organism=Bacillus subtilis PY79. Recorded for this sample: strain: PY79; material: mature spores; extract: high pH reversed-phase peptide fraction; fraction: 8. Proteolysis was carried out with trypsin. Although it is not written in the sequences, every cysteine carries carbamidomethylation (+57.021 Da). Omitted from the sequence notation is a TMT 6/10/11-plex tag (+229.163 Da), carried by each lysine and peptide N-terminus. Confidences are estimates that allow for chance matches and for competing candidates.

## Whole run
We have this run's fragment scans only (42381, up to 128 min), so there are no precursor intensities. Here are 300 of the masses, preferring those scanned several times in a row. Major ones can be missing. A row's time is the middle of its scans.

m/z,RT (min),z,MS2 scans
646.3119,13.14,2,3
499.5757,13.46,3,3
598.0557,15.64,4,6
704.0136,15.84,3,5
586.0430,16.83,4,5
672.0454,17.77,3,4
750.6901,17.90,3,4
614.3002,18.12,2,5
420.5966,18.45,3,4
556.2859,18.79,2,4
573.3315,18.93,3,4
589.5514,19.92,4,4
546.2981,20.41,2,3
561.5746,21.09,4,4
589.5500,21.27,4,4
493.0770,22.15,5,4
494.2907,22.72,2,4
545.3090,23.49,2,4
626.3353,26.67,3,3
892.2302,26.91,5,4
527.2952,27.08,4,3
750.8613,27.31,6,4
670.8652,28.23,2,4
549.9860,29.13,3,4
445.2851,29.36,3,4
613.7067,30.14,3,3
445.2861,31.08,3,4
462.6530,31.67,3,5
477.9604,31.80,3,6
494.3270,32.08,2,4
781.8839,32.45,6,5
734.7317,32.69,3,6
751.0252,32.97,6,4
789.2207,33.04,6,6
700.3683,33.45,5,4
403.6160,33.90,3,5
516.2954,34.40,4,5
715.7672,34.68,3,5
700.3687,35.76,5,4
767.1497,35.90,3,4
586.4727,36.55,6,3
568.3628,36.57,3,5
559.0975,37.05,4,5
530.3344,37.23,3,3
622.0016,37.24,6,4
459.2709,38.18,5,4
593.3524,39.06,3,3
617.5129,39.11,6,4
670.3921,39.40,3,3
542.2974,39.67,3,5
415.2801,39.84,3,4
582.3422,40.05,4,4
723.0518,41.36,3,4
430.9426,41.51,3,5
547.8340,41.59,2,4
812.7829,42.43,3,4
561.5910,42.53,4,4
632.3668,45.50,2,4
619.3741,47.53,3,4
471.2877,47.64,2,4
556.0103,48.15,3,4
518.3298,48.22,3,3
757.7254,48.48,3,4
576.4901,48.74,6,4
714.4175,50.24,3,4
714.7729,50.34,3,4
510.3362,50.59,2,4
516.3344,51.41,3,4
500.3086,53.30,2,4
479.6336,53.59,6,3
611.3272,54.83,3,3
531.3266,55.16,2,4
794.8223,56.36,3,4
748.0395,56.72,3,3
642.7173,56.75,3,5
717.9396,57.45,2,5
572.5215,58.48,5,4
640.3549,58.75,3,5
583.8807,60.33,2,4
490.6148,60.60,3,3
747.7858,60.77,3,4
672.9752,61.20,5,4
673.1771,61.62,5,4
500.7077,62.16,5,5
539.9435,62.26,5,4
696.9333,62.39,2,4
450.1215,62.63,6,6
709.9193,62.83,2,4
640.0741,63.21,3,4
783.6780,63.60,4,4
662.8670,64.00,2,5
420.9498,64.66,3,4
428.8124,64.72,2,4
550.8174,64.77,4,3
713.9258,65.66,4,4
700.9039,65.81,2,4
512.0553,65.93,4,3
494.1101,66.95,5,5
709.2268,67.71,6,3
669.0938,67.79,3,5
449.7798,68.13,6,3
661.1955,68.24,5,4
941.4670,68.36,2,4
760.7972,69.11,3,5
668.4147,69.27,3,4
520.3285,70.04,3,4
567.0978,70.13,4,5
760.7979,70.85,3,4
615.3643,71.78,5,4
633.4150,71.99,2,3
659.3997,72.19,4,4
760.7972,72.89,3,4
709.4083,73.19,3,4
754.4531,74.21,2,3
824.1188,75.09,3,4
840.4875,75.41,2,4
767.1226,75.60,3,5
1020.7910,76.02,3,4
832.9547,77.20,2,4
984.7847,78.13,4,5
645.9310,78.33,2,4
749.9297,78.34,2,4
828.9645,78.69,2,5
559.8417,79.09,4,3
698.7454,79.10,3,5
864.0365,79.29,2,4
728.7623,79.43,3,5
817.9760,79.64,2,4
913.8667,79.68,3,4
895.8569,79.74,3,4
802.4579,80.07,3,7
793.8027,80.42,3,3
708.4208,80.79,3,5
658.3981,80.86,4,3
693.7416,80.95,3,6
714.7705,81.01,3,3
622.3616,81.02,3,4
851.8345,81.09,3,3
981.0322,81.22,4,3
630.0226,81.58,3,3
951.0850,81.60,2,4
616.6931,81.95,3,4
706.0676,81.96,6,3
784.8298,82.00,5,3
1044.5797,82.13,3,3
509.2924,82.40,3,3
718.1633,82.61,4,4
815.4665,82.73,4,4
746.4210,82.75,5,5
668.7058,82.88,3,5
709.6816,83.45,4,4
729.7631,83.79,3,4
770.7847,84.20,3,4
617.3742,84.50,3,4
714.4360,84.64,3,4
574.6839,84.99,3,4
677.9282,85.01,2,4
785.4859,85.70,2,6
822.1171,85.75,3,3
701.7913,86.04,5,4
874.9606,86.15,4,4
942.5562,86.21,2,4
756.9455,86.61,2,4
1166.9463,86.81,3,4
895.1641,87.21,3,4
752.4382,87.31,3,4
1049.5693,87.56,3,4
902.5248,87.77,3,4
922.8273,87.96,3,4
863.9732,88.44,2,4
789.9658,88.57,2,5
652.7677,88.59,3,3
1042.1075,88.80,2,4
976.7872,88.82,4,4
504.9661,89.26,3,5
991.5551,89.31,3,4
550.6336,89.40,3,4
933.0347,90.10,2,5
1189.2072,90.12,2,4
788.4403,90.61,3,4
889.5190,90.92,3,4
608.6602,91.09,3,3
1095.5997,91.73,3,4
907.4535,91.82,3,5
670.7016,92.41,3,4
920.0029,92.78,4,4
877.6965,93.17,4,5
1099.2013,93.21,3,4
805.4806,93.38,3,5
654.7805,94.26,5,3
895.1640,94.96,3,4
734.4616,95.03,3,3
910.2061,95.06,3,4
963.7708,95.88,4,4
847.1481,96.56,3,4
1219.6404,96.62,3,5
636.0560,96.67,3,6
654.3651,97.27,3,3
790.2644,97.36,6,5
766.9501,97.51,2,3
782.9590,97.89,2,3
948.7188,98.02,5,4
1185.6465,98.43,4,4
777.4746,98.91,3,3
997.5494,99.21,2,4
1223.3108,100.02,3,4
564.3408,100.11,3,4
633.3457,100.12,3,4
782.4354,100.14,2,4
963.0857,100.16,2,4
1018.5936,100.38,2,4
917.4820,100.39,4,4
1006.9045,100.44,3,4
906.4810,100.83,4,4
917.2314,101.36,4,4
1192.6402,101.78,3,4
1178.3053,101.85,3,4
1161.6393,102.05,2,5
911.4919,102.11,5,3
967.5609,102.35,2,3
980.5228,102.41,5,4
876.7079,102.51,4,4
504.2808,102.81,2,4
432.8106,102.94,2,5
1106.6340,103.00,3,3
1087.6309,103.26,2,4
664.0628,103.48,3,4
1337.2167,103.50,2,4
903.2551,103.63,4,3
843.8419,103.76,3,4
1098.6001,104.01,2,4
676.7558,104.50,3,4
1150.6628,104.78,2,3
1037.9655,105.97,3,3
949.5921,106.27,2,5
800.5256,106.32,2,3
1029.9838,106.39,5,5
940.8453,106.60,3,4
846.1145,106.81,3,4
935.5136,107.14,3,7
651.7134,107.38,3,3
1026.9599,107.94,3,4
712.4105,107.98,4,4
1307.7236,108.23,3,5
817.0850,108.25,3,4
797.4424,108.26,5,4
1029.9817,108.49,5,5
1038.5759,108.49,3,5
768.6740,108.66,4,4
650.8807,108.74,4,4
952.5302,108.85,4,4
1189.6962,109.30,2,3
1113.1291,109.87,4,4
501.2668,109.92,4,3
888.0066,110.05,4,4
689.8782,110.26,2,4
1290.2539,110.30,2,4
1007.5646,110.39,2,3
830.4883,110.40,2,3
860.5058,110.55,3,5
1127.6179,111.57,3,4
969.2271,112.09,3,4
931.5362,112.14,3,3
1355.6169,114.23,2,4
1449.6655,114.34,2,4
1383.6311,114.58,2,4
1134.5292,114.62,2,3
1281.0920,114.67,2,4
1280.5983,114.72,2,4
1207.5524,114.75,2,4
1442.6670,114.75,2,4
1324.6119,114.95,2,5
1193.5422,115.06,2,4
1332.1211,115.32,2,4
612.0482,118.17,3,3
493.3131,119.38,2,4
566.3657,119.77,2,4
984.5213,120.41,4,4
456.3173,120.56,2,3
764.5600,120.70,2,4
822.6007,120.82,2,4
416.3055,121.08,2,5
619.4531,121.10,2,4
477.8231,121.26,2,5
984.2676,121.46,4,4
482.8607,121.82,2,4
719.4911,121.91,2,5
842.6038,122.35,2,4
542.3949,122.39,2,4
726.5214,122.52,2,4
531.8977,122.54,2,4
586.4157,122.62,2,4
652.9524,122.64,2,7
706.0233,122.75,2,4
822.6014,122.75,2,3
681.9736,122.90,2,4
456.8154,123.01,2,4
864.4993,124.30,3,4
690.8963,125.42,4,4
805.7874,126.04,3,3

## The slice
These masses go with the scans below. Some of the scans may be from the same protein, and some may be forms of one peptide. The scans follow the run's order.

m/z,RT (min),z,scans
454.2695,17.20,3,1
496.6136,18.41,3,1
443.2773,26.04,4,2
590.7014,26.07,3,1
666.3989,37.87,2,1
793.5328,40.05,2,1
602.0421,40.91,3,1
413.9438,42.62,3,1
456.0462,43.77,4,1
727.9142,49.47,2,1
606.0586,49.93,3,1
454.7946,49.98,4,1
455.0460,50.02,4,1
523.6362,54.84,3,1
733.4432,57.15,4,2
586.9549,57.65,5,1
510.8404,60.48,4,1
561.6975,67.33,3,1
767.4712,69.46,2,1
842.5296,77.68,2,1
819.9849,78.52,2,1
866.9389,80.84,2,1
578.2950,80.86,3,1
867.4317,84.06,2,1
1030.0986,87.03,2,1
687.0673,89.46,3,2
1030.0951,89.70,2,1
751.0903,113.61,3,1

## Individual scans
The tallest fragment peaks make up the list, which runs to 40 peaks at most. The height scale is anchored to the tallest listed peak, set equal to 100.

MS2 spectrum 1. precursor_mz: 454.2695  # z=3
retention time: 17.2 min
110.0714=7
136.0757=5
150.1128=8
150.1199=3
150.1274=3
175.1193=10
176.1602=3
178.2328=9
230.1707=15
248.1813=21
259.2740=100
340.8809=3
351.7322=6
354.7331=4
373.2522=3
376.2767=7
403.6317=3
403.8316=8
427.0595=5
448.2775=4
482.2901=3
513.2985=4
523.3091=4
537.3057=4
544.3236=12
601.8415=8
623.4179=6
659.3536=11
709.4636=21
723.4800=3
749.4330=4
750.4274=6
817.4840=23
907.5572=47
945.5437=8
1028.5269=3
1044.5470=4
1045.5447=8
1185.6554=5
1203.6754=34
Fragment matches: 175.1193 -> y_1 +R, 544.3236 -> y_4 +QQI, 659.3536 -> y_5 +D, 351.7322 -> b_2^2+ +KN(+0.98), 817.4840 -> b_3 +D, 945.5437 -> b_4 +Q, 537.3057 -> b_5^2+ +Q, 230.1707 -> whole tag
Match: KN(+0.98)DQQIR
Confidence: confident, 99%
Protein: Large ribosomal subunit protein uL1 (rplA, Q06797)

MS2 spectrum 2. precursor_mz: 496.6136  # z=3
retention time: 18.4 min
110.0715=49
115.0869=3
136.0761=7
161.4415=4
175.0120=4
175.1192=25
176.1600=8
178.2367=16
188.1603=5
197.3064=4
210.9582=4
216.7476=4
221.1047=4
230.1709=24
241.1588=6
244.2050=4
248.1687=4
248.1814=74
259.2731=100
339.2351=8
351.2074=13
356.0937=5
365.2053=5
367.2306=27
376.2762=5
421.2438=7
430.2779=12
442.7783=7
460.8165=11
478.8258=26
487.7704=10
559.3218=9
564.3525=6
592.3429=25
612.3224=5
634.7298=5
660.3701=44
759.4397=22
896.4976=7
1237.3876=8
Fragment matches: 175.1192 -> y_1 +R, 430.2779 -> y_4 +AAL, 559.3218 -> y_5 +E, 660.3701 -> y_6 +T, 759.4397 -> y_7 +V, 896.4976 -> y_8 +H, 367.2306 -> b_1 +H, 592.3429 -> b_3 +PQ, 365.2053 -> b_4^2+ +H, 339.2351 -> a_1, 564.3525 -> a_3, 110.0715 -> immonium H, 230.1709 -> whole tag
Match: HPQHVTEAALR
Confidence: confident, 99%
Protein: Transaldolase (tal, P19669)

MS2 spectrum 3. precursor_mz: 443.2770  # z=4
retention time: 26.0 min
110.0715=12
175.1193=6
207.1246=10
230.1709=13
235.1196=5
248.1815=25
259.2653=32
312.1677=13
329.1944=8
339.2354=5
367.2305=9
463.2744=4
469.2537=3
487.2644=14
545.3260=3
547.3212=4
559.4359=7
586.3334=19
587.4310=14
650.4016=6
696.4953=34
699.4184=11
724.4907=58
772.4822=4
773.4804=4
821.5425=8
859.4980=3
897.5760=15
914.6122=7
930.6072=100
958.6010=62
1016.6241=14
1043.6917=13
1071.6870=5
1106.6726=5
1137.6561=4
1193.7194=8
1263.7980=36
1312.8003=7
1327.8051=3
Fragment matches: 175.1193 -> y_1 +R, 329.1944 -> y_3 +PG, 487.2644 -> y_5 +GT, 586.3334 -> y_6 +V, 699.4184 -> y_7 +I, 587.4310 -> b_1 +K, 724.4907 -> b_2 +H, 821.5425 -> b_3 +P, 958.6010 -> b_4 +H, 1071.6870 -> b_5 +I, 312.1677 -> y_3-NH3, 469.2537 -> y_5-H2O, 559.4359 -> a_1, 696.4953 -> a_2, 930.6072 -> a_4, 1043.6917 -> a_5, 207.1246 -> internal-HP-CO, 235.1196 -> internal-HP, 110.0715 -> immonium H, 230.1709 -> whole tag
Match: KHPHIIVGTPGR
Confidence: confident, 99%
Protein: Probable ATP-dependent RNA helicase YfmL (yfmL, O34750)

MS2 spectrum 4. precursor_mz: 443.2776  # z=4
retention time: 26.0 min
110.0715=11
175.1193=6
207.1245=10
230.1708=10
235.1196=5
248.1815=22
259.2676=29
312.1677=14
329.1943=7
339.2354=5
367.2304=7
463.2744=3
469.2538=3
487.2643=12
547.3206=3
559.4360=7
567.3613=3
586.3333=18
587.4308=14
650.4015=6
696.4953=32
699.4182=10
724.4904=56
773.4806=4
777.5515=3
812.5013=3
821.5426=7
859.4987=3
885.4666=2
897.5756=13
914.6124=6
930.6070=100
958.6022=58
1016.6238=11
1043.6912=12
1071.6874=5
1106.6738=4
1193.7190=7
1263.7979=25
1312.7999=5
Same precursor as scan 3 and at about the same time. Shared peaks include scan 3's b_3, b_4, b_5, y_1, y_3, y_5, y_6 and y_7.
Fragment matches: 175.1193 -> y_1 +R, 329.1943 -> y_3 +PG, 487.2643 -> y_5 +GT, 586.3333 -> y_6 +V, 699.4182 -> y_7 +I, 812.5013 -> y_8 +I, 587.4308 -> b_1 +K, 724.4904 -> b_2 +H, 821.5426 -> b_3 +P, 958.6022 -> b_4 +H, 1071.6874 -> b_5 +I, 312.1677 -> y_3-NH3, 469.2538 -> y_5-H2O, 559.4360 -> a_1, 696.4953 -> a_2, 930.6070 -> a_4, 1043.6912 -> a_5, 207.1245 -> internal-HP-CO, 235.1196 -> internal-HP, 110.0715 -> immonium H, 230.1708 -> whole tag
Match: KHPHIIVGTPGR
Confidence: confident, 99%
Protein: Probable ATP-dependent RNA helicase YfmL (yfmL, O34750)

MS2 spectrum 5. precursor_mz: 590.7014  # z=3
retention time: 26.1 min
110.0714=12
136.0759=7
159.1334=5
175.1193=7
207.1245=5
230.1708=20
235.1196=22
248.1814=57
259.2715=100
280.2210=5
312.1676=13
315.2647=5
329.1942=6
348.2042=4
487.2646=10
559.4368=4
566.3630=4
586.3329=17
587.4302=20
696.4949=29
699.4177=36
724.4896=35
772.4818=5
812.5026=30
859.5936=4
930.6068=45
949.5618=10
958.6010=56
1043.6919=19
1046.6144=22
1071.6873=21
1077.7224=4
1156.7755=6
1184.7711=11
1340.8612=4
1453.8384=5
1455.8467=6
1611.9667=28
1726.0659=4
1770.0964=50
Same neutral mass as scan 4, in a different charge state and at about the same time. The peaks in common include that scan's b_4, b_5, y_1, y_3, y_5, y_6, y_7 and y_8.
Fragment matches: 175.1193 -> y_1 +R, 329.1942 -> y_3 +PG, 487.2646 -> y_5 +GT, 586.3329 -> y_6 +V, 699.4177 -> y_7 +I, 812.5026 -> y_8 +I, 949.5618 -> y_9 +H, 1046.6144 -> y_10 +P, 587.4302 -> b_1 +K, 724.4896 -> b_2 +H, 958.6010 -> b_4 +PH, 1071.6873 -> b_5 +I, 1184.7711 -> b_6 +I, 1340.8612 -> b_8 +VG, 312.1676 -> y_3-NH3, 559.4368 -> a_1, 696.4949 -> a_2, 930.6068 -> a_4, 1043.6919 -> a_5, 1156.7755 -> a_6, 1770.0964 -> parent, 207.1245 -> internal-HP-CO, 235.1196 -> internal-HP, 348.2042 -> internal-PHI, 110.0714 -> immonium H, 230.1708 -> whole tag
Match: KHPHIIVGTPGR
Confidence: confident, 99%
Protein: Probable ATP-dependent RNA helicase YfmL (yfmL, O34750)

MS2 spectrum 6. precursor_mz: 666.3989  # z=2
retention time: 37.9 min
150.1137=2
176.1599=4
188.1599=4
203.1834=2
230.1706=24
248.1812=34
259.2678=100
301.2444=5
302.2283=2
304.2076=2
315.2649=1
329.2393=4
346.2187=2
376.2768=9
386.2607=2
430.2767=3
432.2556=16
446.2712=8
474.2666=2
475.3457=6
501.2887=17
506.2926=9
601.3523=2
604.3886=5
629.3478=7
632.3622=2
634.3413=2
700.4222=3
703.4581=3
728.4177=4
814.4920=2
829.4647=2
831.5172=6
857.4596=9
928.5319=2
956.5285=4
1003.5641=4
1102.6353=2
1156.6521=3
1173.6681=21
Fragment matches: 376.2768 -> y_1 +K, 475.3457 -> y_2 +V, 604.3886 -> y_3 +E, 703.4581 -> y_4 +V, 831.5172 -> y_5 +Q, 1003.5641 -> y_7 +GD, 329.2393 -> b_1 +V, 386.2607 -> b_2 +G, 501.2887 -> b_3 +D, 629.3478 -> b_4 +Q, 728.4177 -> b_5 +V, 857.4596 -> b_6 +E, 956.5285 -> b_7 +V, 814.4920 -> y_5-NH3, 928.5319 -> y_6-H2O, 301.2444 -> a_1, 601.3523 -> a_4, 700.4222 -> a_5, 829.4647 -> a_6, 230.1706 -> whole tag
Match: VGDQVEVK
Confidence: confident, 99%
Protein: Uncharacterized protein YabR (yabR, P37560)

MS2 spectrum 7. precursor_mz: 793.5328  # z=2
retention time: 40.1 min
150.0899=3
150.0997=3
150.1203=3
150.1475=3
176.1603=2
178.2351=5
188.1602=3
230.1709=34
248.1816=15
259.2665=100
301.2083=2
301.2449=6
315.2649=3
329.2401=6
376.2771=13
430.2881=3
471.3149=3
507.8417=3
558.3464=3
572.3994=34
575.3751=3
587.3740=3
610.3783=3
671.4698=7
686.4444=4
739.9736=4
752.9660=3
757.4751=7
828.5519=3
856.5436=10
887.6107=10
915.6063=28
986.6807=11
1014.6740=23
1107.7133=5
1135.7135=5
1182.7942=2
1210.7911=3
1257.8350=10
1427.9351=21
Fragment matches: 376.2771 -> y_1 +K, 572.3994 -> y_3 +PV, 671.4698 -> y_4 +V, 1257.8350 -> y_7 +TQK, 329.2401 -> b_1 +V, 430.2881 -> b_2 +T, 558.3464 -> b_3 +Q, 915.6063 -> b_4 +K, 1014.6740 -> b_5 +V, 507.8417 -> b_5^2+, 1210.7911 -> b_7 +PV, 301.2449 -> a_1, 887.6107 -> a_4, 986.6807 -> a_5, 587.3740 -> internal-TQK, 686.4444 -> internal-TQKV, 230.1709 -> whole tag
Match: VTQKVPVK
Confidence: confident, 99%
Protein: Putative efflux system component YhbJ (yhbJ, O31593)

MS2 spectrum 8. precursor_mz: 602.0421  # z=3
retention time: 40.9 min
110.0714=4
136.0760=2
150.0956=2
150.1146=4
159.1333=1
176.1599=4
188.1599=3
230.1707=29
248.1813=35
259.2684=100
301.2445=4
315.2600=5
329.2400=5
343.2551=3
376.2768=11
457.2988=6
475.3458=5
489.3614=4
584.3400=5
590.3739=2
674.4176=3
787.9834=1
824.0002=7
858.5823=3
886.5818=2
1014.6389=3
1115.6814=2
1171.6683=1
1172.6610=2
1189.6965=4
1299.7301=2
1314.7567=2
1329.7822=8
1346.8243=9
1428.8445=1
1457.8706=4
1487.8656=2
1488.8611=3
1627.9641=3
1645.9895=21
Fragment matches: 376.2768 -> y_1 +K, 475.3458 -> y_2 +V, 590.3739 -> y_3 +D, 343.2551 -> b_1 +I, 886.5818 -> b_4 +KGE, 1014.6389 -> b_5 +Q, 1115.6814 -> b_6 +T, 1329.7822 -> b_8 +VD, 1428.8445 -> b_9 +V, 315.2600 -> a_1, 858.5823 -> a_4, 230.1707 -> whole tag
Match: IKGEQTVDVK
Confidence: fairly confident, 90%
Protein: Putative efflux system component YhbJ (yhbJ, O31593)

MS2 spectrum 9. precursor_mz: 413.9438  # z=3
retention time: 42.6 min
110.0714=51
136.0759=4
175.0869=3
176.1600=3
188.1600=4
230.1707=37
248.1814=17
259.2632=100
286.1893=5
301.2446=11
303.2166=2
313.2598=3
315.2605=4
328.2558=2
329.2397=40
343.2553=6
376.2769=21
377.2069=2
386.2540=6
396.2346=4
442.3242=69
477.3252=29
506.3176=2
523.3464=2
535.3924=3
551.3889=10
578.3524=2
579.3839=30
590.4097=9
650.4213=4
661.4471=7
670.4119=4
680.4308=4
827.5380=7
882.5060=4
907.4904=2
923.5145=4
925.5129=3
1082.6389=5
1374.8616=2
Fragment matches: 376.2769 -> y_1 +K, 477.3252 -> y_2 +T, 590.4097 -> y_3 +L, 661.4471 -> y_4 +A, 329.2397 -> b_1 +V, 442.3242 -> b_2 +I, 579.3839 -> b_3 +H, 650.4213 -> b_4 +A, 301.2446 -> a_1, 551.3889 -> a_3, 110.0714 -> immonium H, 230.1707 -> whole tag
Match: VIHALTK
Confidence: confident, 99%
Protein: Transaldolase (tal, P19669)

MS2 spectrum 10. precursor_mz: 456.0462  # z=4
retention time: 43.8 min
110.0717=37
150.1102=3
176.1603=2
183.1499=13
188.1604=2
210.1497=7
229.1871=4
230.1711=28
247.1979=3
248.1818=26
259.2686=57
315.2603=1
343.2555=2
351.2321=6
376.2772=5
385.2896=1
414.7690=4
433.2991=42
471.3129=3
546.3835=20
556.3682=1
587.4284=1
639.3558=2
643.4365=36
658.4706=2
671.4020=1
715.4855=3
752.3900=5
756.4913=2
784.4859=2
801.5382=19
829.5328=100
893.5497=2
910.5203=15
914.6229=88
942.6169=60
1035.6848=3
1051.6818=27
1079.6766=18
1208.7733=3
Fragment matches: 376.2772 -> y_1 +K, 433.2991 -> y_2 +G, 546.3835 -> y_3 +I, 643.4365 -> y_4 +P, 587.4284 -> b_1 +K, 658.4706 -> b_2 +A, 715.4855 -> b_3 +G, 829.5328 -> b_4 +N, 942.6169 -> b_5 +I, 1079.6766 -> b_6 +H, 801.5382 -> a_4, 914.6229 -> a_5, 1051.6818 -> a_6, 110.0717 -> immonium H, 230.1711 -> whole tag
Match: KAGNIHVPIGK
Confidence: confident, 99%
Protein: Large ribosomal subunit protein uL1 (rplA, Q06797)

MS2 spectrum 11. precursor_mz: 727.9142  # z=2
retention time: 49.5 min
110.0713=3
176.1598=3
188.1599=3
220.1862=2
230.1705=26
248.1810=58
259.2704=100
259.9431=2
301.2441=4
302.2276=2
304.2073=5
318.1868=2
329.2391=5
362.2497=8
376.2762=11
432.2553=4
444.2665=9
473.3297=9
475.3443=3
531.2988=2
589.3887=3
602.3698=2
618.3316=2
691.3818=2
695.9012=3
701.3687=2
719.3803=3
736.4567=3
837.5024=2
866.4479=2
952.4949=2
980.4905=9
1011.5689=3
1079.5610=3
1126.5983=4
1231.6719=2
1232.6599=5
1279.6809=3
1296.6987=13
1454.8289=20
Fragment matches: 376.2762 -> y_1 +K, 475.3443 -> y_2 +V, 589.3887 -> y_3 +N, 736.4567 -> y_4 +F, 837.5024 -> y_5 +T, 1011.5689 -> y_7 +SS, 1126.5983 -> y_8 +D, 329.2391 -> b_1 +V, 444.2665 -> b_2 +D, 531.2988 -> b_3 +S, 618.3316 -> b_4 +S, 719.3803 -> b_5 +T, 866.4479 -> b_6 +F, 980.4905 -> b_7 +N, 1079.5610 -> b_8 +V, 701.3687 -> b_5-H2O, 301.2441 -> a_1, 691.3818 -> a_5, 952.4949 -> a_7, 1454.8289 -> parent, 230.1705 -> whole tag
Match: VDSSTFNVK
Confidence: confident, 99%
Protein: Large ribosomal subunit protein uL1 (rplA, Q06797)

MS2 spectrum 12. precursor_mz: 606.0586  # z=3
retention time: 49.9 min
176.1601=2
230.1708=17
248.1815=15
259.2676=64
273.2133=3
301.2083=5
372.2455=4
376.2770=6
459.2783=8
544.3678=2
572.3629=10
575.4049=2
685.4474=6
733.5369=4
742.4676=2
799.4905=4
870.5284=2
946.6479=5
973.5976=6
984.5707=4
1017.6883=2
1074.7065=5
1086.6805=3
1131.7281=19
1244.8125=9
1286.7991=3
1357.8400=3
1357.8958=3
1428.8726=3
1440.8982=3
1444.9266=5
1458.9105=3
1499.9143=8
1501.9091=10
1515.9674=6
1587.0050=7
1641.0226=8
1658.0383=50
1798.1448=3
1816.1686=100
Fragment matches: 376.2770 -> y_1 +K, 733.5369 -> y_2 +K, 946.6479 -> y_4 +NV, 1017.6883 -> y_5 +A, 1074.7065 -> y_6 +G, 1131.7281 -> y_7 +G, 1244.8125 -> y_8 +I, 1357.8958 -> y_9 +L, 1444.9266 -> y_10 +S, 1515.9674 -> y_11 +A, 301.2083 -> b_1 +A, 372.2455 -> b_2 +A, 459.2783 -> b_3 +S, 572.3629 -> b_4 +L, 685.4474 -> b_5 +I, 742.4676 -> b_6 +G, 799.4905 -> b_7 +G, 870.5284 -> b_8 +A, 984.5707 -> b_9 +N, 1440.8982 -> b_11 +VK, 273.2133 -> a_1, 544.3678 -> a_4, 1816.1686 -> parent, 230.1708 -> whole tag
Match: AASLIGGANVKK
Confidence: confident, 99%
Protein: Probable ATP-dependent RNA helicase YfmL (yfmL, O34750)

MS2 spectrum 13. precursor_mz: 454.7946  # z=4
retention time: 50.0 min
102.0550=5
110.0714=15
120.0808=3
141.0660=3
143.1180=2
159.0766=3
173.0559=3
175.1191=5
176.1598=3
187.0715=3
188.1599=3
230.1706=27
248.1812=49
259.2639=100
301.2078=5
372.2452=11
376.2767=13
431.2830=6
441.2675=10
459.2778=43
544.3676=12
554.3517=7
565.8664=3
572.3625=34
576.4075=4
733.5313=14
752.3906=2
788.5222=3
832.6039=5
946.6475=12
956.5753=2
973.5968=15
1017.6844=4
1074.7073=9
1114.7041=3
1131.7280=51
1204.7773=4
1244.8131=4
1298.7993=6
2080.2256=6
Same neutral mass as scan 12, at another charge and at about the same time. Recurring here: that scan's b_4, y_1, y_2, y_4, y_5, y_6, y_7 and y_8.
Fragment matches: 376.2767 -> y_1 +K, 733.5313 -> y_2 +K, 832.6039 -> y_3 +V, 946.6475 -> y_4 +N, 1017.6844 -> y_5 +A, 1074.7073 -> y_6 +G, 1131.7280 -> y_7 +G, 1244.8131 -> y_8 +I, 301.2078 -> b_1 +A, 372.2452 -> b_2 +A, 459.2778 -> b_3 +S, 572.3625 -> b_4 +L, 1114.7041 -> y_7-NH3, 441.2675 -> b_3-H2O, 554.3517 -> b_4-H2O, 431.2830 -> a_3, 544.3676 -> a_4, 141.0660 -> internal-AS-H2O, 159.0766 -> internal-AS, 230.1706 -> whole tag
Match: AASLIGGANVKK
Confidence: confident, 99%
Protein: Probable ATP-dependent RNA helicase YfmL (yfmL, O34750)

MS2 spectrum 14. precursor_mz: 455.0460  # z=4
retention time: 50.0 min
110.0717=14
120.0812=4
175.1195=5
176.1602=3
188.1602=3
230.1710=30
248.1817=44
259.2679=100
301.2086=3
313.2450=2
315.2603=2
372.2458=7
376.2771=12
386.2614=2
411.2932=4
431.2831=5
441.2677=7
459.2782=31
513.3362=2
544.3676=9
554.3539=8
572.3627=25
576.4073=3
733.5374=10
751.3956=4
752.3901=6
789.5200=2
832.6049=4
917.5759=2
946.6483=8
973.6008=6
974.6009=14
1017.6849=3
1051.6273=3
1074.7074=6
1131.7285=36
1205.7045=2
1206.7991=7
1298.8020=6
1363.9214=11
Fragment matches: 376.2771 -> y_1 +K, 733.5374 -> y_2 +K, 832.6049 -> y_3 +V, 946.6483 -> y_4 +N, 1017.6849 -> y_5 +A, 1074.7074 -> y_6 +G, 1131.7285 -> y_7 +G, 301.2086 -> b_1 +A, 372.2458 -> b_2 +A, 459.2782 -> b_3 +S, 572.3627 -> b_4 +L, 441.2677 -> b_3-H2O, 554.3539 -> b_4-H2O, 431.2831 -> a_3, 544.3676 -> a_4, 230.1710 -> whole tag
Match: AASLIGGANVKK isolated at M+1
Confidence: confident, 99%
Protein: Probable ATP-dependent RNA helicase YfmL (yfmL, O34750)

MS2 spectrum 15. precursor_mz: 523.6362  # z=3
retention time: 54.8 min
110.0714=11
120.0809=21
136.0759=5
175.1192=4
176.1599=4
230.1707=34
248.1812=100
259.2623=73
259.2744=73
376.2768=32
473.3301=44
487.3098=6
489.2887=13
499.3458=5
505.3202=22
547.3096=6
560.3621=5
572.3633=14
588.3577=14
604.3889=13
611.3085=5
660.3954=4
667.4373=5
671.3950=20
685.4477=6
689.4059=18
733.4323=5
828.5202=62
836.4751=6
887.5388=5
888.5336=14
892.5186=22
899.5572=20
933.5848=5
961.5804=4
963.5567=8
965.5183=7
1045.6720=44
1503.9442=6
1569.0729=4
Fragment matches: 376.2768 -> y_1 +K, 505.3202 -> y_2 +E, 604.3889 -> y_3 +V, 733.4323 -> y_4 +E, 489.2887 -> b_3 +TGT, 588.3577 -> b_4 +V, 689.4059 -> b_5 +T, 836.4751 -> b_6 +F, 965.5183 -> b_7 +E, 487.3098 -> y_2-H2O, 671.3950 -> b_5-H2O, 560.3621 -> a_4, 120.0809 -> immonium F, 230.1707 -> whole tag
Match: TGTVTFEVEK
Confidence: confident, 99%
Protein: Large ribosomal subunit protein uL1 (rplA, Q06797)

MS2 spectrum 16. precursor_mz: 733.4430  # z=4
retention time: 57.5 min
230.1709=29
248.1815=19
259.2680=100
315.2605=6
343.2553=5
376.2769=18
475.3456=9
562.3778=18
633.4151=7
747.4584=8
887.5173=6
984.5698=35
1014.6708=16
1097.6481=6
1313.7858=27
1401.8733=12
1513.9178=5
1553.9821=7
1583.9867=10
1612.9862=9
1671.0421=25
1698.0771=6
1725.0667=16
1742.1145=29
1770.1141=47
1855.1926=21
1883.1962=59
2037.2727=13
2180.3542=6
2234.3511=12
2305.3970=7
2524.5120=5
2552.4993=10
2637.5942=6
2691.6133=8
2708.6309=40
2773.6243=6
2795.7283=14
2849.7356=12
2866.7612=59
Fragment matches: 376.2769 -> y_1 +K, 475.3456 -> y_2 +V, 562.3778 -> y_3 +S, 633.4151 -> y_4 +A, 747.4584 -> y_5 +N, 343.2553 -> b_1 +I, 1014.6708 -> b_5, 1313.7858 -> b_8 +PSD, 1671.0421 -> b_9 +K, 1770.1141 -> b_10 +V, 1883.1962 -> b_11 +L, 2037.2727 -> b_13 +PG, 887.5173 -> y_7-CH4SO, 984.5698 -> y_8-CH4SO, 1097.6481 -> y_9-CH4SO, 1553.9821 -> y_11-CH4SO, 2524.5120 -> y_18-CH4SO, 2234.3511 -> b_15-CH4SO, 2305.3970 -> b_16-CH4SO, 315.2605 -> a_1, 1742.1145 -> a_10, 1855.1926 -> a_11, 230.1709 -> whole tag
Match: ISIKNPSDKVLPGM(+15.99)NASVK
Confidence: confident, 99%
Protein: Putative efflux system component YhbJ (yhbJ, O31593)

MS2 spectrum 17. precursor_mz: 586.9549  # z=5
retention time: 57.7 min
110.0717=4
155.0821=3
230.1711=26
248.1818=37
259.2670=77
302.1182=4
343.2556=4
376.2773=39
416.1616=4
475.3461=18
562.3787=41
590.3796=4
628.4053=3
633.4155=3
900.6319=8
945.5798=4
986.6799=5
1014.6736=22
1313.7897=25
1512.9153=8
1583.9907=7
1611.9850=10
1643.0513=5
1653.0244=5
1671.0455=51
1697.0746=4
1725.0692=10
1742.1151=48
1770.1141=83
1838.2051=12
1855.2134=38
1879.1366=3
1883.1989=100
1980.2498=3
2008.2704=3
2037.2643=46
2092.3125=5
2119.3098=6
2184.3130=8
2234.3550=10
Same neutral mass as scan 16, in a different charge state and at about the same time. Shared peaks include scan 16's b_9, b_10, b_11, b_13, y_1, y_2, y_3 and y_4.
Fragment matches: 376.2773 -> y_1 +K, 475.3461 -> y_2 +V, 562.3787 -> y_3 +S, 633.4155 -> y_4 +A, 343.2556 -> b_1 +I, 900.6319 -> b_4 +SIK, 1014.6736 -> b_5 +N, 1313.7897 -> b_8 +PSD, 1671.0455 -> b_9 +K, 1770.1141 -> b_10 +V, 1883.1989 -> b_11 +L, 628.4053 -> b_11^3+, 1980.2498 -> b_12 +P, 2037.2643 -> b_13 +G, 2184.3130 -> b_14 +M(+15.99), 1653.0244 -> b_9-H2O, 2234.3550 -> b_15-CH4SO, 986.6799 -> a_5, 1643.0513 -> a_9, 1742.1151 -> a_10, 1855.2134 -> a_11, 155.0821 -> internal-PG, 302.1182 -> internal-PGM(+15.99), 416.1616 -> internal-PGM(+15.99)N, 230.1711 -> whole tag
Match: ISIKNPSDKVLPGM(+15.99)NASVK
Confidence: confident, 99%
Protein: Putative efflux system component YhbJ (yhbJ, O31593)

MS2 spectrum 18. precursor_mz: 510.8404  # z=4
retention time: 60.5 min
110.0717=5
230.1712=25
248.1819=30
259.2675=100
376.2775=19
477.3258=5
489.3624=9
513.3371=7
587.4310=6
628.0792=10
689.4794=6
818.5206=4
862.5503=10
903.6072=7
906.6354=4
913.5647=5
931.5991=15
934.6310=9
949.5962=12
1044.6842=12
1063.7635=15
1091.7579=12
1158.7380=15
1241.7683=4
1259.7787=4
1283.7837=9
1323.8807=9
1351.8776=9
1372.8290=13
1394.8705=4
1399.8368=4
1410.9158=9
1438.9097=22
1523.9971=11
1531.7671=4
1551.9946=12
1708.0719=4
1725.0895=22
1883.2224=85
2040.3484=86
Fragment matches: 376.2775 -> y_1 +K, 489.3624 -> y_2 +L, 689.4794 -> y_4 +SL, 949.5962 -> y_6 +PY, 587.4310 -> b_1 +K, 1091.7579 -> b_3 +FK, 1351.8776 -> b_5 +PY, 1438.9097 -> b_6 +S, 1551.9946 -> b_7 +L, 1063.7635 -> a_3, 1323.8807 -> a_5, 1410.9158 -> a_6, 1523.9971 -> a_7, 2040.3484 -> parent, 230.1712 -> whole tag
Match: KFKPYSLLK
Confidence: confident, 99%
Protein: Penicillin-binding protein 1F (pbpF, P38050)

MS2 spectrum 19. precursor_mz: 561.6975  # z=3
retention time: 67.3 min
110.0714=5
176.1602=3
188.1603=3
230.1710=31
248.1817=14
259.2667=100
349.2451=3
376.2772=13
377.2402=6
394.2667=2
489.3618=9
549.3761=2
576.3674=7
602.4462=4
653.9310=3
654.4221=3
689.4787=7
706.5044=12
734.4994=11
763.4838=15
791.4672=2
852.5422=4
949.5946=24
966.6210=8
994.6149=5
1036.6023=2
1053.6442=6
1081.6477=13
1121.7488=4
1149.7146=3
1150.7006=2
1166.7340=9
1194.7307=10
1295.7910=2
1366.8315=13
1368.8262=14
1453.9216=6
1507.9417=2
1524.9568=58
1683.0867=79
Compared with scan 18, the neutral mass is about 357.26 Da lighter. The peaks in common include that scan's y_1, y_2, y_4 and y_6. Moved by the same mass: scan 18's b_3 to 734.4994 (b_2 here), b_5 to 994.6149 (b_4 here), b_6 to 1081.6477 (b_5 here), b_7 to 1194.7307 (b_6 here).
Fragment matches: 376.2772 -> y_1 +K, 489.3618 -> y_2 +L, 602.4462 -> y_3 +L, 689.4787 -> y_4 +S, 852.5422 -> y_5 +Y, 949.5946 -> y_6 +P, 653.9310 -> y_7^2+ +K, 377.2402 -> b_1 +F, 734.4994 -> b_2 +K, 994.6149 -> b_4 +PY, 1081.6477 -> b_5 +S, 1194.7307 -> b_6 +L, 349.2451 -> a_1, 706.5044 -> a_2, 966.6210 -> a_4, 1166.7340 -> a_6, 1683.0867 -> parent, 230.1710 -> whole tag
Match: FKPYSLLK
Confidence: confident, 99%
Protein: Penicillin-binding protein 1F (pbpF, P38050)

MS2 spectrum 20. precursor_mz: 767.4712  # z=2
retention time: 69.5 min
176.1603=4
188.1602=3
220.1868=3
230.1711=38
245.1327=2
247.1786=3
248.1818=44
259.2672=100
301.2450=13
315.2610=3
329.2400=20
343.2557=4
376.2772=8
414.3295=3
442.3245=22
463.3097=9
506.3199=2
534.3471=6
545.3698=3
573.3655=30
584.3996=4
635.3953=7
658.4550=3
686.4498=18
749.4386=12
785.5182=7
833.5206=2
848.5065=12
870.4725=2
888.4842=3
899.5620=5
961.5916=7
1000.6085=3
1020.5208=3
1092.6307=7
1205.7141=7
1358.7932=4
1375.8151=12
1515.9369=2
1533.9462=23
Fragment matches: 376.2772 -> y_1 +K, 463.3097 -> y_2 +S, 534.3471 -> y_3 +A, 635.3953 -> y_4 +T, 749.4386 -> y_5 +N, 848.5065 -> y_6 +V, 961.5916 -> y_7 +I, 1092.6307 -> y_8 +M, 1205.7141 -> y_9 +L, 329.2400 -> b_1 +V, 442.3245 -> b_2 +L, 573.3655 -> b_3 +M, 686.4498 -> b_4 +I, 785.5182 -> b_5 +V, 899.5620 -> b_6 +N, 1000.6085 -> b_7 +T, 301.2450 -> a_1, 414.3295 -> a_2, 545.3698 -> a_3, 658.4550 -> a_4, 1533.9462 -> parent, 245.1327 -> internal-LM, 230.1711 -> whole tag
Match: VLMIVNTASK
Confidence: fairly confident, 90%
Protein: Glutathione peroxidase homolog BsaA (bsaA, P52035)

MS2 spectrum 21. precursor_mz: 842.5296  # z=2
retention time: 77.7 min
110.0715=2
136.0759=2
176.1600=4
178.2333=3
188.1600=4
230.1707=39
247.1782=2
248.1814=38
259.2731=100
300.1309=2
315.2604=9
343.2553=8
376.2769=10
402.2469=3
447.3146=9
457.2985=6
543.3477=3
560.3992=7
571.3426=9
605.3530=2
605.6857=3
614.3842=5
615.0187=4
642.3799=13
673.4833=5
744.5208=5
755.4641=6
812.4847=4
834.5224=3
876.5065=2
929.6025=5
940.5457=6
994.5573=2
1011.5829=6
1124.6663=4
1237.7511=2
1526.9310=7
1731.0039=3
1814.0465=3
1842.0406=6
Fragment matches: 376.2769 -> y_1 +K, 447.3146 -> y_2 +A, 560.3992 -> y_3 +L, 673.4833 -> y_4 +L, 744.5208 -> y_5 +A, 929.6025 -> y_7 +GQ, 614.3842 -> y_10^2+ +NAL, 343.2553 -> b_1 +I, 457.2985 -> b_2 +N, 571.3426 -> b_3 +N, 642.3799 -> b_4 +A, 755.4641 -> b_5 +L, 812.4847 -> b_6 +G, 940.5457 -> b_7 +Q, 1011.5829 -> b_8 +A, 1124.6663 -> b_9 +L, 1237.7511 -> b_10 +L, 994.5573 -> b_8-NH3, 315.2604 -> a_1, 543.3477 -> a_3, 300.1309 -> internal-NNA, 230.1707 -> whole tag
Match: INNALGQALLAK
Confidence: confident, 99%
Protein: Tryptophan synthase beta chain (trpB, P07600)

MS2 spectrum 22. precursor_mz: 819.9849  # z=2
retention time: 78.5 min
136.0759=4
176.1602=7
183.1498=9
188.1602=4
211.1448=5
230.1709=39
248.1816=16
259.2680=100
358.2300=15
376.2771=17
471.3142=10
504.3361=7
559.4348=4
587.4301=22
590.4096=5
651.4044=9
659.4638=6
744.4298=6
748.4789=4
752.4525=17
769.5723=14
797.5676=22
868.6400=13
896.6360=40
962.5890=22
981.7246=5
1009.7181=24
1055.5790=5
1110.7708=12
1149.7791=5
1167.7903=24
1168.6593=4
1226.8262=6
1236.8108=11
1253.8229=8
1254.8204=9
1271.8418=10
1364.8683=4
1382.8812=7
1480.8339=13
Fragment matches: 376.2771 -> y_1 +K, 590.4096 -> y_3 +TL, 748.4789 -> y_5 +SA, 1055.5790 -> y_7 +CF, 1168.6593 -> y_8 +L, 358.2300 -> b_1 +Q, 471.3142 -> b_2 +L, 744.4298 -> b_4 +LC, 230.1709 -> whole tag
Match: QLLCFSATLK
Confidence: fairly confident, 90%
Protein: Probable ATP-dependent RNA helicase YfmL (yfmL, O34750)

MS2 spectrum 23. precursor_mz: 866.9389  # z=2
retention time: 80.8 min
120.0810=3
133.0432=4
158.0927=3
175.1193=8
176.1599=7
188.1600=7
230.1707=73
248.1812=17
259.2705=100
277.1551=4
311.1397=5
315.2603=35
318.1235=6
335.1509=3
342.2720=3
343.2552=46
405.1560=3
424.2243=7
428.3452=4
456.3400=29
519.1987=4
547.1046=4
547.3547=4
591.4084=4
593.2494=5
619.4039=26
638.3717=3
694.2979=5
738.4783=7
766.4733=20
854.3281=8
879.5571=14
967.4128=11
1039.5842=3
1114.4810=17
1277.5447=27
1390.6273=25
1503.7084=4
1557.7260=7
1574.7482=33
Fragment matches: 175.1193 -> y_1 +R, 335.1509 -> y_2 +C, 593.2494 -> y_5 +GNS, 694.2979 -> y_6 +T, 854.3281 -> y_7 +C, 967.4128 -> y_8 +L, 1114.4810 -> y_9 +F, 1277.5447 -> y_10 +Y, 1390.6273 -> y_11 +I, 343.2552 -> b_1 +I, 456.3400 -> b_2 +I, 619.4039 -> b_3 +Y, 766.4733 -> b_4 +F, 879.5571 -> b_5 +L, 1039.5842 -> b_6 +C, 158.0927 -> y_1-NH3, 318.1235 -> y_2-NH3, 405.1560 -> y_3-NH3, 519.1987 -> y_4-NH3, 315.2603 -> a_1, 428.3452 -> a_2, 591.4084 -> a_3, 738.4783 -> a_4, 277.1551 -> internal-IY, 311.1397 -> internal-YF, 424.2243 -> internal-IYF, 120.0810 -> immonium F, 133.0432 -> immonium C(cam), 230.1707 -> whole tag
Match: IIYFLCTGNSCR
Confidence: confident, 99%
Protein: Arsenate reductase (arsC, P45947)

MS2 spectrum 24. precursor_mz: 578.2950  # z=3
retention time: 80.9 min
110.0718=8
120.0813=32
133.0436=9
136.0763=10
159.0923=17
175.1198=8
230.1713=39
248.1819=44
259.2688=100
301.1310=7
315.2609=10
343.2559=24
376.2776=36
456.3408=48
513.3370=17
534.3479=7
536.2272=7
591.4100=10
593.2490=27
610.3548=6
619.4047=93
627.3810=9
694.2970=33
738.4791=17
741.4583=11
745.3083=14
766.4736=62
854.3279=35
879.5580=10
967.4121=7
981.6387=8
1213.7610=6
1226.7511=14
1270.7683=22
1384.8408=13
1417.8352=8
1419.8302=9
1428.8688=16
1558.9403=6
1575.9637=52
Same neutral mass as scan 23, at another charge and at about the same time. The peaks in common include scan 23's b_3, b_4, b_5, y_1, y_5, y_6, y_7 and y_8.
Fragment matches: 175.1198 -> y_1 +R, 536.2272 -> y_4 +NSC, 593.2490 -> y_5 +G, 694.2970 -> y_6 +T, 854.3279 -> y_7 +C, 967.4121 -> y_8 +L, 343.2559 -> b_1 +I, 456.3408 -> b_2 +I, 619.4047 -> b_3 +Y, 766.4736 -> b_4 +F, 879.5580 -> b_5 +L, 315.2609 -> a_1, 591.4100 -> a_3, 738.4791 -> a_4, 120.0813 -> immonium F, 133.0436 -> immonium C(cam), 136.0763 -> immonium Y, 230.1713 -> whole tag
Match: IIYFLCTGNSCR
Confidence: confident, 99%
Protein: Arsenate reductase (arsC, P45947)

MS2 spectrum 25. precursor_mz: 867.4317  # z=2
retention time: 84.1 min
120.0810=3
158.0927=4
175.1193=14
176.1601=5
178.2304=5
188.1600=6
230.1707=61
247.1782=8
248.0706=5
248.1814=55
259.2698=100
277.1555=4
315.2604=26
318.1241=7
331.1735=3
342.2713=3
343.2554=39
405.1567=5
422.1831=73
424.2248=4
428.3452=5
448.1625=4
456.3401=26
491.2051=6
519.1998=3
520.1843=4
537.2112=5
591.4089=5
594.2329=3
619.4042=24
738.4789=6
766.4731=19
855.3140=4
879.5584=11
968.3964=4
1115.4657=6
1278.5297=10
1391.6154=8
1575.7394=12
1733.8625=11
Against scan 23, the neutral mass is about 0.99 Da heavier. The peaks in common include scan 23's b_1, b_2, b_3, b_4, b_5 and y_1. Moved by the same mass: that scan's y_5 to 594.2329, y_7 to 855.3140, y_8 to 968.3964, y_9 to 1115.4657, y_10 to 1278.5297.
Fragment matches: 175.1193 -> y_1 +R, 422.1831 -> y_3 +SC, 537.2112 -> y_4 +N(+0.98), 594.2329 -> y_5 +G, 855.3140 -> y_7 +CT, 968.3964 -> y_8 +L, 1115.4657 -> y_9 +F, 1278.5297 -> y_10 +Y, 1391.6154 -> y_11 +I, 343.2554 -> b_1 +I, 456.3401 -> b_2 +I, 619.4042 -> b_3 +Y, 766.4731 -> b_4 +F, 879.5584 -> b_5 +L, 158.0927 -> y_1-NH3, 318.1241 -> y_2-NH3, 405.1567 -> y_3-NH3, 519.1998 -> y_4-H2O, 520.1843 -> y_4-NH3, 315.2604 -> a_1, 428.3452 -> a_2, 591.4089 -> a_3, 738.4789 -> a_4, 1733.8625 -> parent, 248.0706 -> internal-SC, 277.1555 -> internal-IY, 424.2248 -> internal-IYF, 120.0810 -> immonium F, 230.1707 -> whole tag
Match: IIYFLCTGN(+0.98)SCR
Confidence: confident, 99%
Protein: Arsenate reductase (arsC, P45947)

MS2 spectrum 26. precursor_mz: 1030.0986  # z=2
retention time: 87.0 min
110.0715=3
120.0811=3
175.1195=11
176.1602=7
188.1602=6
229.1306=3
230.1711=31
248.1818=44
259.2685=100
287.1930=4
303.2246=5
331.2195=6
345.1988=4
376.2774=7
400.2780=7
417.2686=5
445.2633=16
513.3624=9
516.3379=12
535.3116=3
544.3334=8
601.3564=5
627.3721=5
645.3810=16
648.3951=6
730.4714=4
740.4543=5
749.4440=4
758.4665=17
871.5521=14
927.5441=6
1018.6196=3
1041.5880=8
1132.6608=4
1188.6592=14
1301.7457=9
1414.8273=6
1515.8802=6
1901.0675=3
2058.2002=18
Fragment matches: 175.1195 -> y_1 +R, 927.5441 -> y_9, 1041.5880 -> y_10 +N, 1188.6592 -> y_11 +F, 1301.7457 -> y_12 +I, 1414.8273 -> y_13 +L, 1515.8802 -> y_14 +T, 331.2195 -> b_1 +T, 445.2633 -> b_2 +N, 544.3334 -> b_3 +V, 645.3810 -> b_4 +T, 758.4665 -> b_5 +L, 871.5521 -> b_6 +I, 1018.6196 -> b_7 +F, 1132.6608 -> b_8 +N, 229.1306 -> y_2-NH3, 749.4440 -> y_14-H2O^2+, 627.3721 -> b_4-H2O, 740.4543 -> b_5-H2O, 303.2246 -> a_1, 417.2686 -> a_2, 516.3379 -> a_3, 730.4714 -> a_5, 120.0811 -> immonium F, 230.1711 -> whole tag
Match: TNVTLIFNANQALLAAR
Confidence: confident, 99%
Protein: Transaldolase (tal, P19669)

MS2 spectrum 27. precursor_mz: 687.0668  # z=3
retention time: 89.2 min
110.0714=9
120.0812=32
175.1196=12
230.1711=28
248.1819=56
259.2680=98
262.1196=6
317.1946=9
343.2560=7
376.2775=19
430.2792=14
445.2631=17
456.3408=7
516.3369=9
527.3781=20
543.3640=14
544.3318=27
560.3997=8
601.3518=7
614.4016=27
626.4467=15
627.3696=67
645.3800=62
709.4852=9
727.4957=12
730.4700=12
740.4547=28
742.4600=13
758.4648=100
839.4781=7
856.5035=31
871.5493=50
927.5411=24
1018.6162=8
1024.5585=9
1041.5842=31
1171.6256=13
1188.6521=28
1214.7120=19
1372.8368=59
The same neutral mass as scan 26, in a different charge state, but 2 min later. The peaks in common include that scan's b_4, b_5, b_6, b_7, y_1, y_9, y_10 and y_11.
Fragment matches: 175.1196 -> y_1 +R, 317.1946 -> y_3 +AA, 430.2792 -> y_4 +L, 543.3640 -> y_5 +L, 614.4016 -> y_6 +A, 742.4600 -> y_7 +Q, 856.5035 -> y_8 +N, 927.5411 -> y_9 +A, 1041.5842 -> y_10 +N, 1188.6521 -> y_11 +F, 445.2631 -> b_2 +TN, 544.3318 -> b_3 +V, 645.3800 -> b_4 +T, 758.4648 -> b_5 +L, 871.5493 -> b_6 +I, 1018.6162 -> b_7 +F, 839.4781 -> y_8-NH3, 1024.5585 -> y_10-NH3, 1171.6256 -> y_11-NH3, 627.3696 -> b_4-H2O, 740.4547 -> b_5-H2O, 516.3369 -> a_3, 730.4700 -> a_5, 262.1196 -> internal-FN, 120.0812 -> immonium F, 230.1711 -> whole tag
Match: TNVTLIFNANQALLAAR
Confidence: confident, 99%
Protein: Transaldolase (tal, P19669)

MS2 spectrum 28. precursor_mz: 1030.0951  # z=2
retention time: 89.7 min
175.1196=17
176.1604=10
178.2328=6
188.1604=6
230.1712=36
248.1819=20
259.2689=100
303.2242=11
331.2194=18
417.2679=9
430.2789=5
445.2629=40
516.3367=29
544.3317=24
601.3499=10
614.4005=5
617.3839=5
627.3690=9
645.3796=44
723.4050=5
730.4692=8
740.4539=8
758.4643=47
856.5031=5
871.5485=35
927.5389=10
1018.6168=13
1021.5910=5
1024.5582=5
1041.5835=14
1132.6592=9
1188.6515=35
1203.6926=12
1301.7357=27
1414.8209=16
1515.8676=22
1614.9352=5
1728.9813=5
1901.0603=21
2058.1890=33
Same neutral mass as scan 27, at another charge and at about the same time. The peaks in common include that scan's b_7, y_1, y_4, y_6, y_8, y_9, y_10 and y_11.
Fragment matches: 175.1196 -> y_1 +R, 430.2789 -> y_4 +LAA, 614.4005 -> y_6 +AL, 856.5031 -> y_8 +NQ, 927.5389 -> y_9 +A, 1041.5835 -> y_10 +N, 1188.6515 -> y_11 +F, 1301.7357 -> y_12 +I, 1414.8209 -> y_13 +L, 1515.8676 -> y_14 +T, 1614.9352 -> y_15 +V, 1728.9813 -> y_16 +N, 331.2194 -> b_1 +T, 445.2629 -> b_2 +N, 544.3317 -> b_3 +V, 645.3796 -> b_4 +T, 758.4643 -> b_5 +L, 871.5485 -> b_6 +I, 1018.6168 -> b_7 +F, 1132.6592 -> b_8 +N, 1203.6926 -> b_9 +A, 1024.5582 -> y_10-NH3, 627.3690 -> b_4-H2O, 740.4539 -> b_5-H2O, 303.2242 -> a_1, 417.2679 -> a_2, 516.3367 -> a_3, 617.3839 -> a_4, 730.4692 -> a_5, 1021.5910 -> parent-NH3^2+, 230.1712 -> whole tag
Match: TNVTLIFNANQALLAAR
Confidence: confident, 99%
Protein: Transaldolase (tal, P19669)

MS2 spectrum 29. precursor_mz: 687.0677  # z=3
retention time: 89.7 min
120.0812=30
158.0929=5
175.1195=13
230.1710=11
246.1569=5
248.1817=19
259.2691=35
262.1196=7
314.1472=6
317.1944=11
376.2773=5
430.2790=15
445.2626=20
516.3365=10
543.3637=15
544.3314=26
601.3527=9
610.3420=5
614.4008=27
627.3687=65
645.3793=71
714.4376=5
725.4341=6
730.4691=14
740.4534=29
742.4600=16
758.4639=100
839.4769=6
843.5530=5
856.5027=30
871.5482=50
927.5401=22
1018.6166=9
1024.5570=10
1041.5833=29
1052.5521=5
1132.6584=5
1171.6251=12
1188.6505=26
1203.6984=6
Same neutral mass as scan 26, at another charge, but 3 min later. The peaks in common include that scan's b_5, b_6, b_7, b_8, y_1, y_9, y_10 and y_11.
Fragment matches: 175.1195 -> y_1 +R, 246.1569 -> y_2 +A, 317.1944 -> y_3 +A, 430.2790 -> y_4 +L, 543.3637 -> y_5 +L, 614.4008 -> y_6 +A, 742.4600 -> y_7 +Q, 856.5027 -> y_8 +N, 927.5401 -> y_9 +A, 1041.5833 -> y_10 +N, 1188.6505 -> y_11 +F, 445.2626 -> b_2 +TN, 544.3314 -> b_3 +V, 645.3793 -> b_4 +T, 758.4639 -> b_5 +L, 871.5482 -> b_6 +I, 1018.6166 -> b_7 +F, 1132.6584 -> b_8 +N, 1203.6984 -> b_9 +A, 158.0929 -> y_1-NH3, 725.4341 -> y_7-NH3, 839.4769 -> y_8-NH3, 1024.5570 -> y_10-NH3, 1171.6251 -> y_11-NH3, 627.3687 -> b_4-H2O, 740.4534 -> b_5-H2O, 516.3365 -> a_3, 730.4691 -> a_5, 843.5530 -> a_6, 262.1196 -> internal-FN, 314.1472 -> internal-ANQ, 120.0812 -> immonium F, 230.1710 -> whole tag
Match: TNVTLIFNANQALLAAR
Confidence: confident, 99%
Protein: Transaldolase (tal, P19669)

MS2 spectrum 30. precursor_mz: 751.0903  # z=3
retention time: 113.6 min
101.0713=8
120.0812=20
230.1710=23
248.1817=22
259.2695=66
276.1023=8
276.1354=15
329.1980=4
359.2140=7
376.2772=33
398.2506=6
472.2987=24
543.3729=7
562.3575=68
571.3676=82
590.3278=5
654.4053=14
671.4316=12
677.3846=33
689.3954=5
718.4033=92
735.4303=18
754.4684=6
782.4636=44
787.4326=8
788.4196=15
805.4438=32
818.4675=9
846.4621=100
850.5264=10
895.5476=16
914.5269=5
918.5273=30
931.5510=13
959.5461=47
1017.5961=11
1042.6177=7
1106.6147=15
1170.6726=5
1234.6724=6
Fragment matches: 376.2772 -> y_1 +K, 562.3575 -> y_2 +W, 677.3846 -> y_3 +D, 805.4438 -> y_4 +Q, 918.5273 -> y_5 +I, 1017.5961 -> y_6 +V, 359.2140 -> b_1 +E, 472.2987 -> b_2 +L, 571.3676 -> b_3 +V, 718.4033 -> b_4 +M(+15.99), 846.4621 -> b_5 +Q, 959.5461 -> b_6 +I, 1106.6147 -> b_7 +F, 1234.6724 -> b_8 +Q, 787.4326 -> y_4-H2O, 788.4196 -> y_4-NH3, 654.4053 -> b_4-CH4SO, 782.4636 -> b_5-CH4SO, 895.5476 -> b_6-CH4SO, 1042.6177 -> b_7-CH4SO, 1170.6726 -> b_8-CH4SO, 543.3729 -> a_3, 818.4675 -> a_5, 931.5510 -> a_6, 276.1023 -> internal-M(+15.99)Q, 276.1354 -> internal-FQ, 101.0713 -> immonium Q, 120.0812 -> immonium F, 230.1710 -> whole tag
Match: ELVM(+15.99)QIFQVIQDWK
Confidence: confident, 99%
Protein: Probable ATP-dependent RNA helicase YfmL (yfmL, O34750)

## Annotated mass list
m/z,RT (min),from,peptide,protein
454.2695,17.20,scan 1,KN(+0.98)DQQIR,rplA
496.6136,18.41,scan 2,HPQHVTEAALR,tal
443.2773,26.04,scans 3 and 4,KHPHIIVGTPGR,yfmL
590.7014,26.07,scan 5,KHPHIIVGTPGR,yfmL
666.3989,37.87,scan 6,VGDQVEVK,yabR
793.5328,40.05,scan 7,VTQKVPVK,yhbJ
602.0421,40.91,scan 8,IKGEQTVDVK,yhbJ
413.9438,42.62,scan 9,VIHALTK,tal
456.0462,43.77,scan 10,KAGNIHVPIGK,rplA
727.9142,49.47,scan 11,VDSSTFNVK,rplA
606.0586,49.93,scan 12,AASLIGGANVKK,yfmL
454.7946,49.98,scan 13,AASLIGGANVKK,yfmL
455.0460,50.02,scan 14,AASLIGGANVKK isolated at M+1,yfmL
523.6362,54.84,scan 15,TGTVTFEVEK,rplA
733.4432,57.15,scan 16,ISIKNPSDKVLPGM(+15.99)NASVK,yhbJ
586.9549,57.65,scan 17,ISIKNPSDKVLPGM(+15.99)NASVK,yhbJ
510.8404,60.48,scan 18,KFKPYSLLK,pbpF
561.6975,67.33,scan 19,FKPYSLLK,pbpF
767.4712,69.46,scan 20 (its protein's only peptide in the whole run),VLMIVNTASK,bsaA (rests on one peptide)
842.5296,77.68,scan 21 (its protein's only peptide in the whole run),INNALGQALLAK,trpB (rests on one peptide)
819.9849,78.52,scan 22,QLLCFSATLK,yfmL
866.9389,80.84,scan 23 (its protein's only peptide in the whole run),IIYFLCTGNSCR,arsC (rests on one peptide)
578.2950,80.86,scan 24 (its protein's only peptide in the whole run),IIYFLCTGNSCR,arsC (rests on one peptide)
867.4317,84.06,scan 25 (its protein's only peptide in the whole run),IIYFLCTGN(+0.98)SCR,arsC (rests on one peptide)
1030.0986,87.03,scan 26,TNVTLIFNANQALLAAR,tal
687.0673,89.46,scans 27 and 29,TNVTLIFNANQALLAAR,tal
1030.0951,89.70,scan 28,TNVTLIFNANQALLAAR,tal
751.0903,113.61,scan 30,ELVM(+15.99)QIFQVIQDWK,yfmL

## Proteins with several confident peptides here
- Scans 1, 10, 11 and 15: 4 peptides of Large ribosomal subunit protein uL1 (rplA, Q06797). These scans cover residues 54-60, 142-151, 167-177 and 224-232 of its 232 residues.
- Scans 2, 9, 26, 27, 28 and 29: 3 peptides of Transaldolase (tal, P19669). These scans cover residues 105-121, 168-178 and 189-195 of its 212 residues.
- Scans 3, 4, 5, 12, 13, 14, 22 and 30: 4 peptides of Probable ATP-dependent RNA helicase YfmL (yfmL, O34750). These scans cover residues 83-96, 103-114, 121-132 and 179-188 of its 376 residues.
- Scans 7, 8, 16 and 17: 3 peptides of Putative efflux system component YhbJ (yhbJ, O31593). These scans cover residues 88-97 and 192-218 of its 221 residues.
- Scans 18 and 19: 2 peptides of Penicillin-binding protein 1F (pbpF, P38050). These scans cover residues 375-383 of its 714 residues.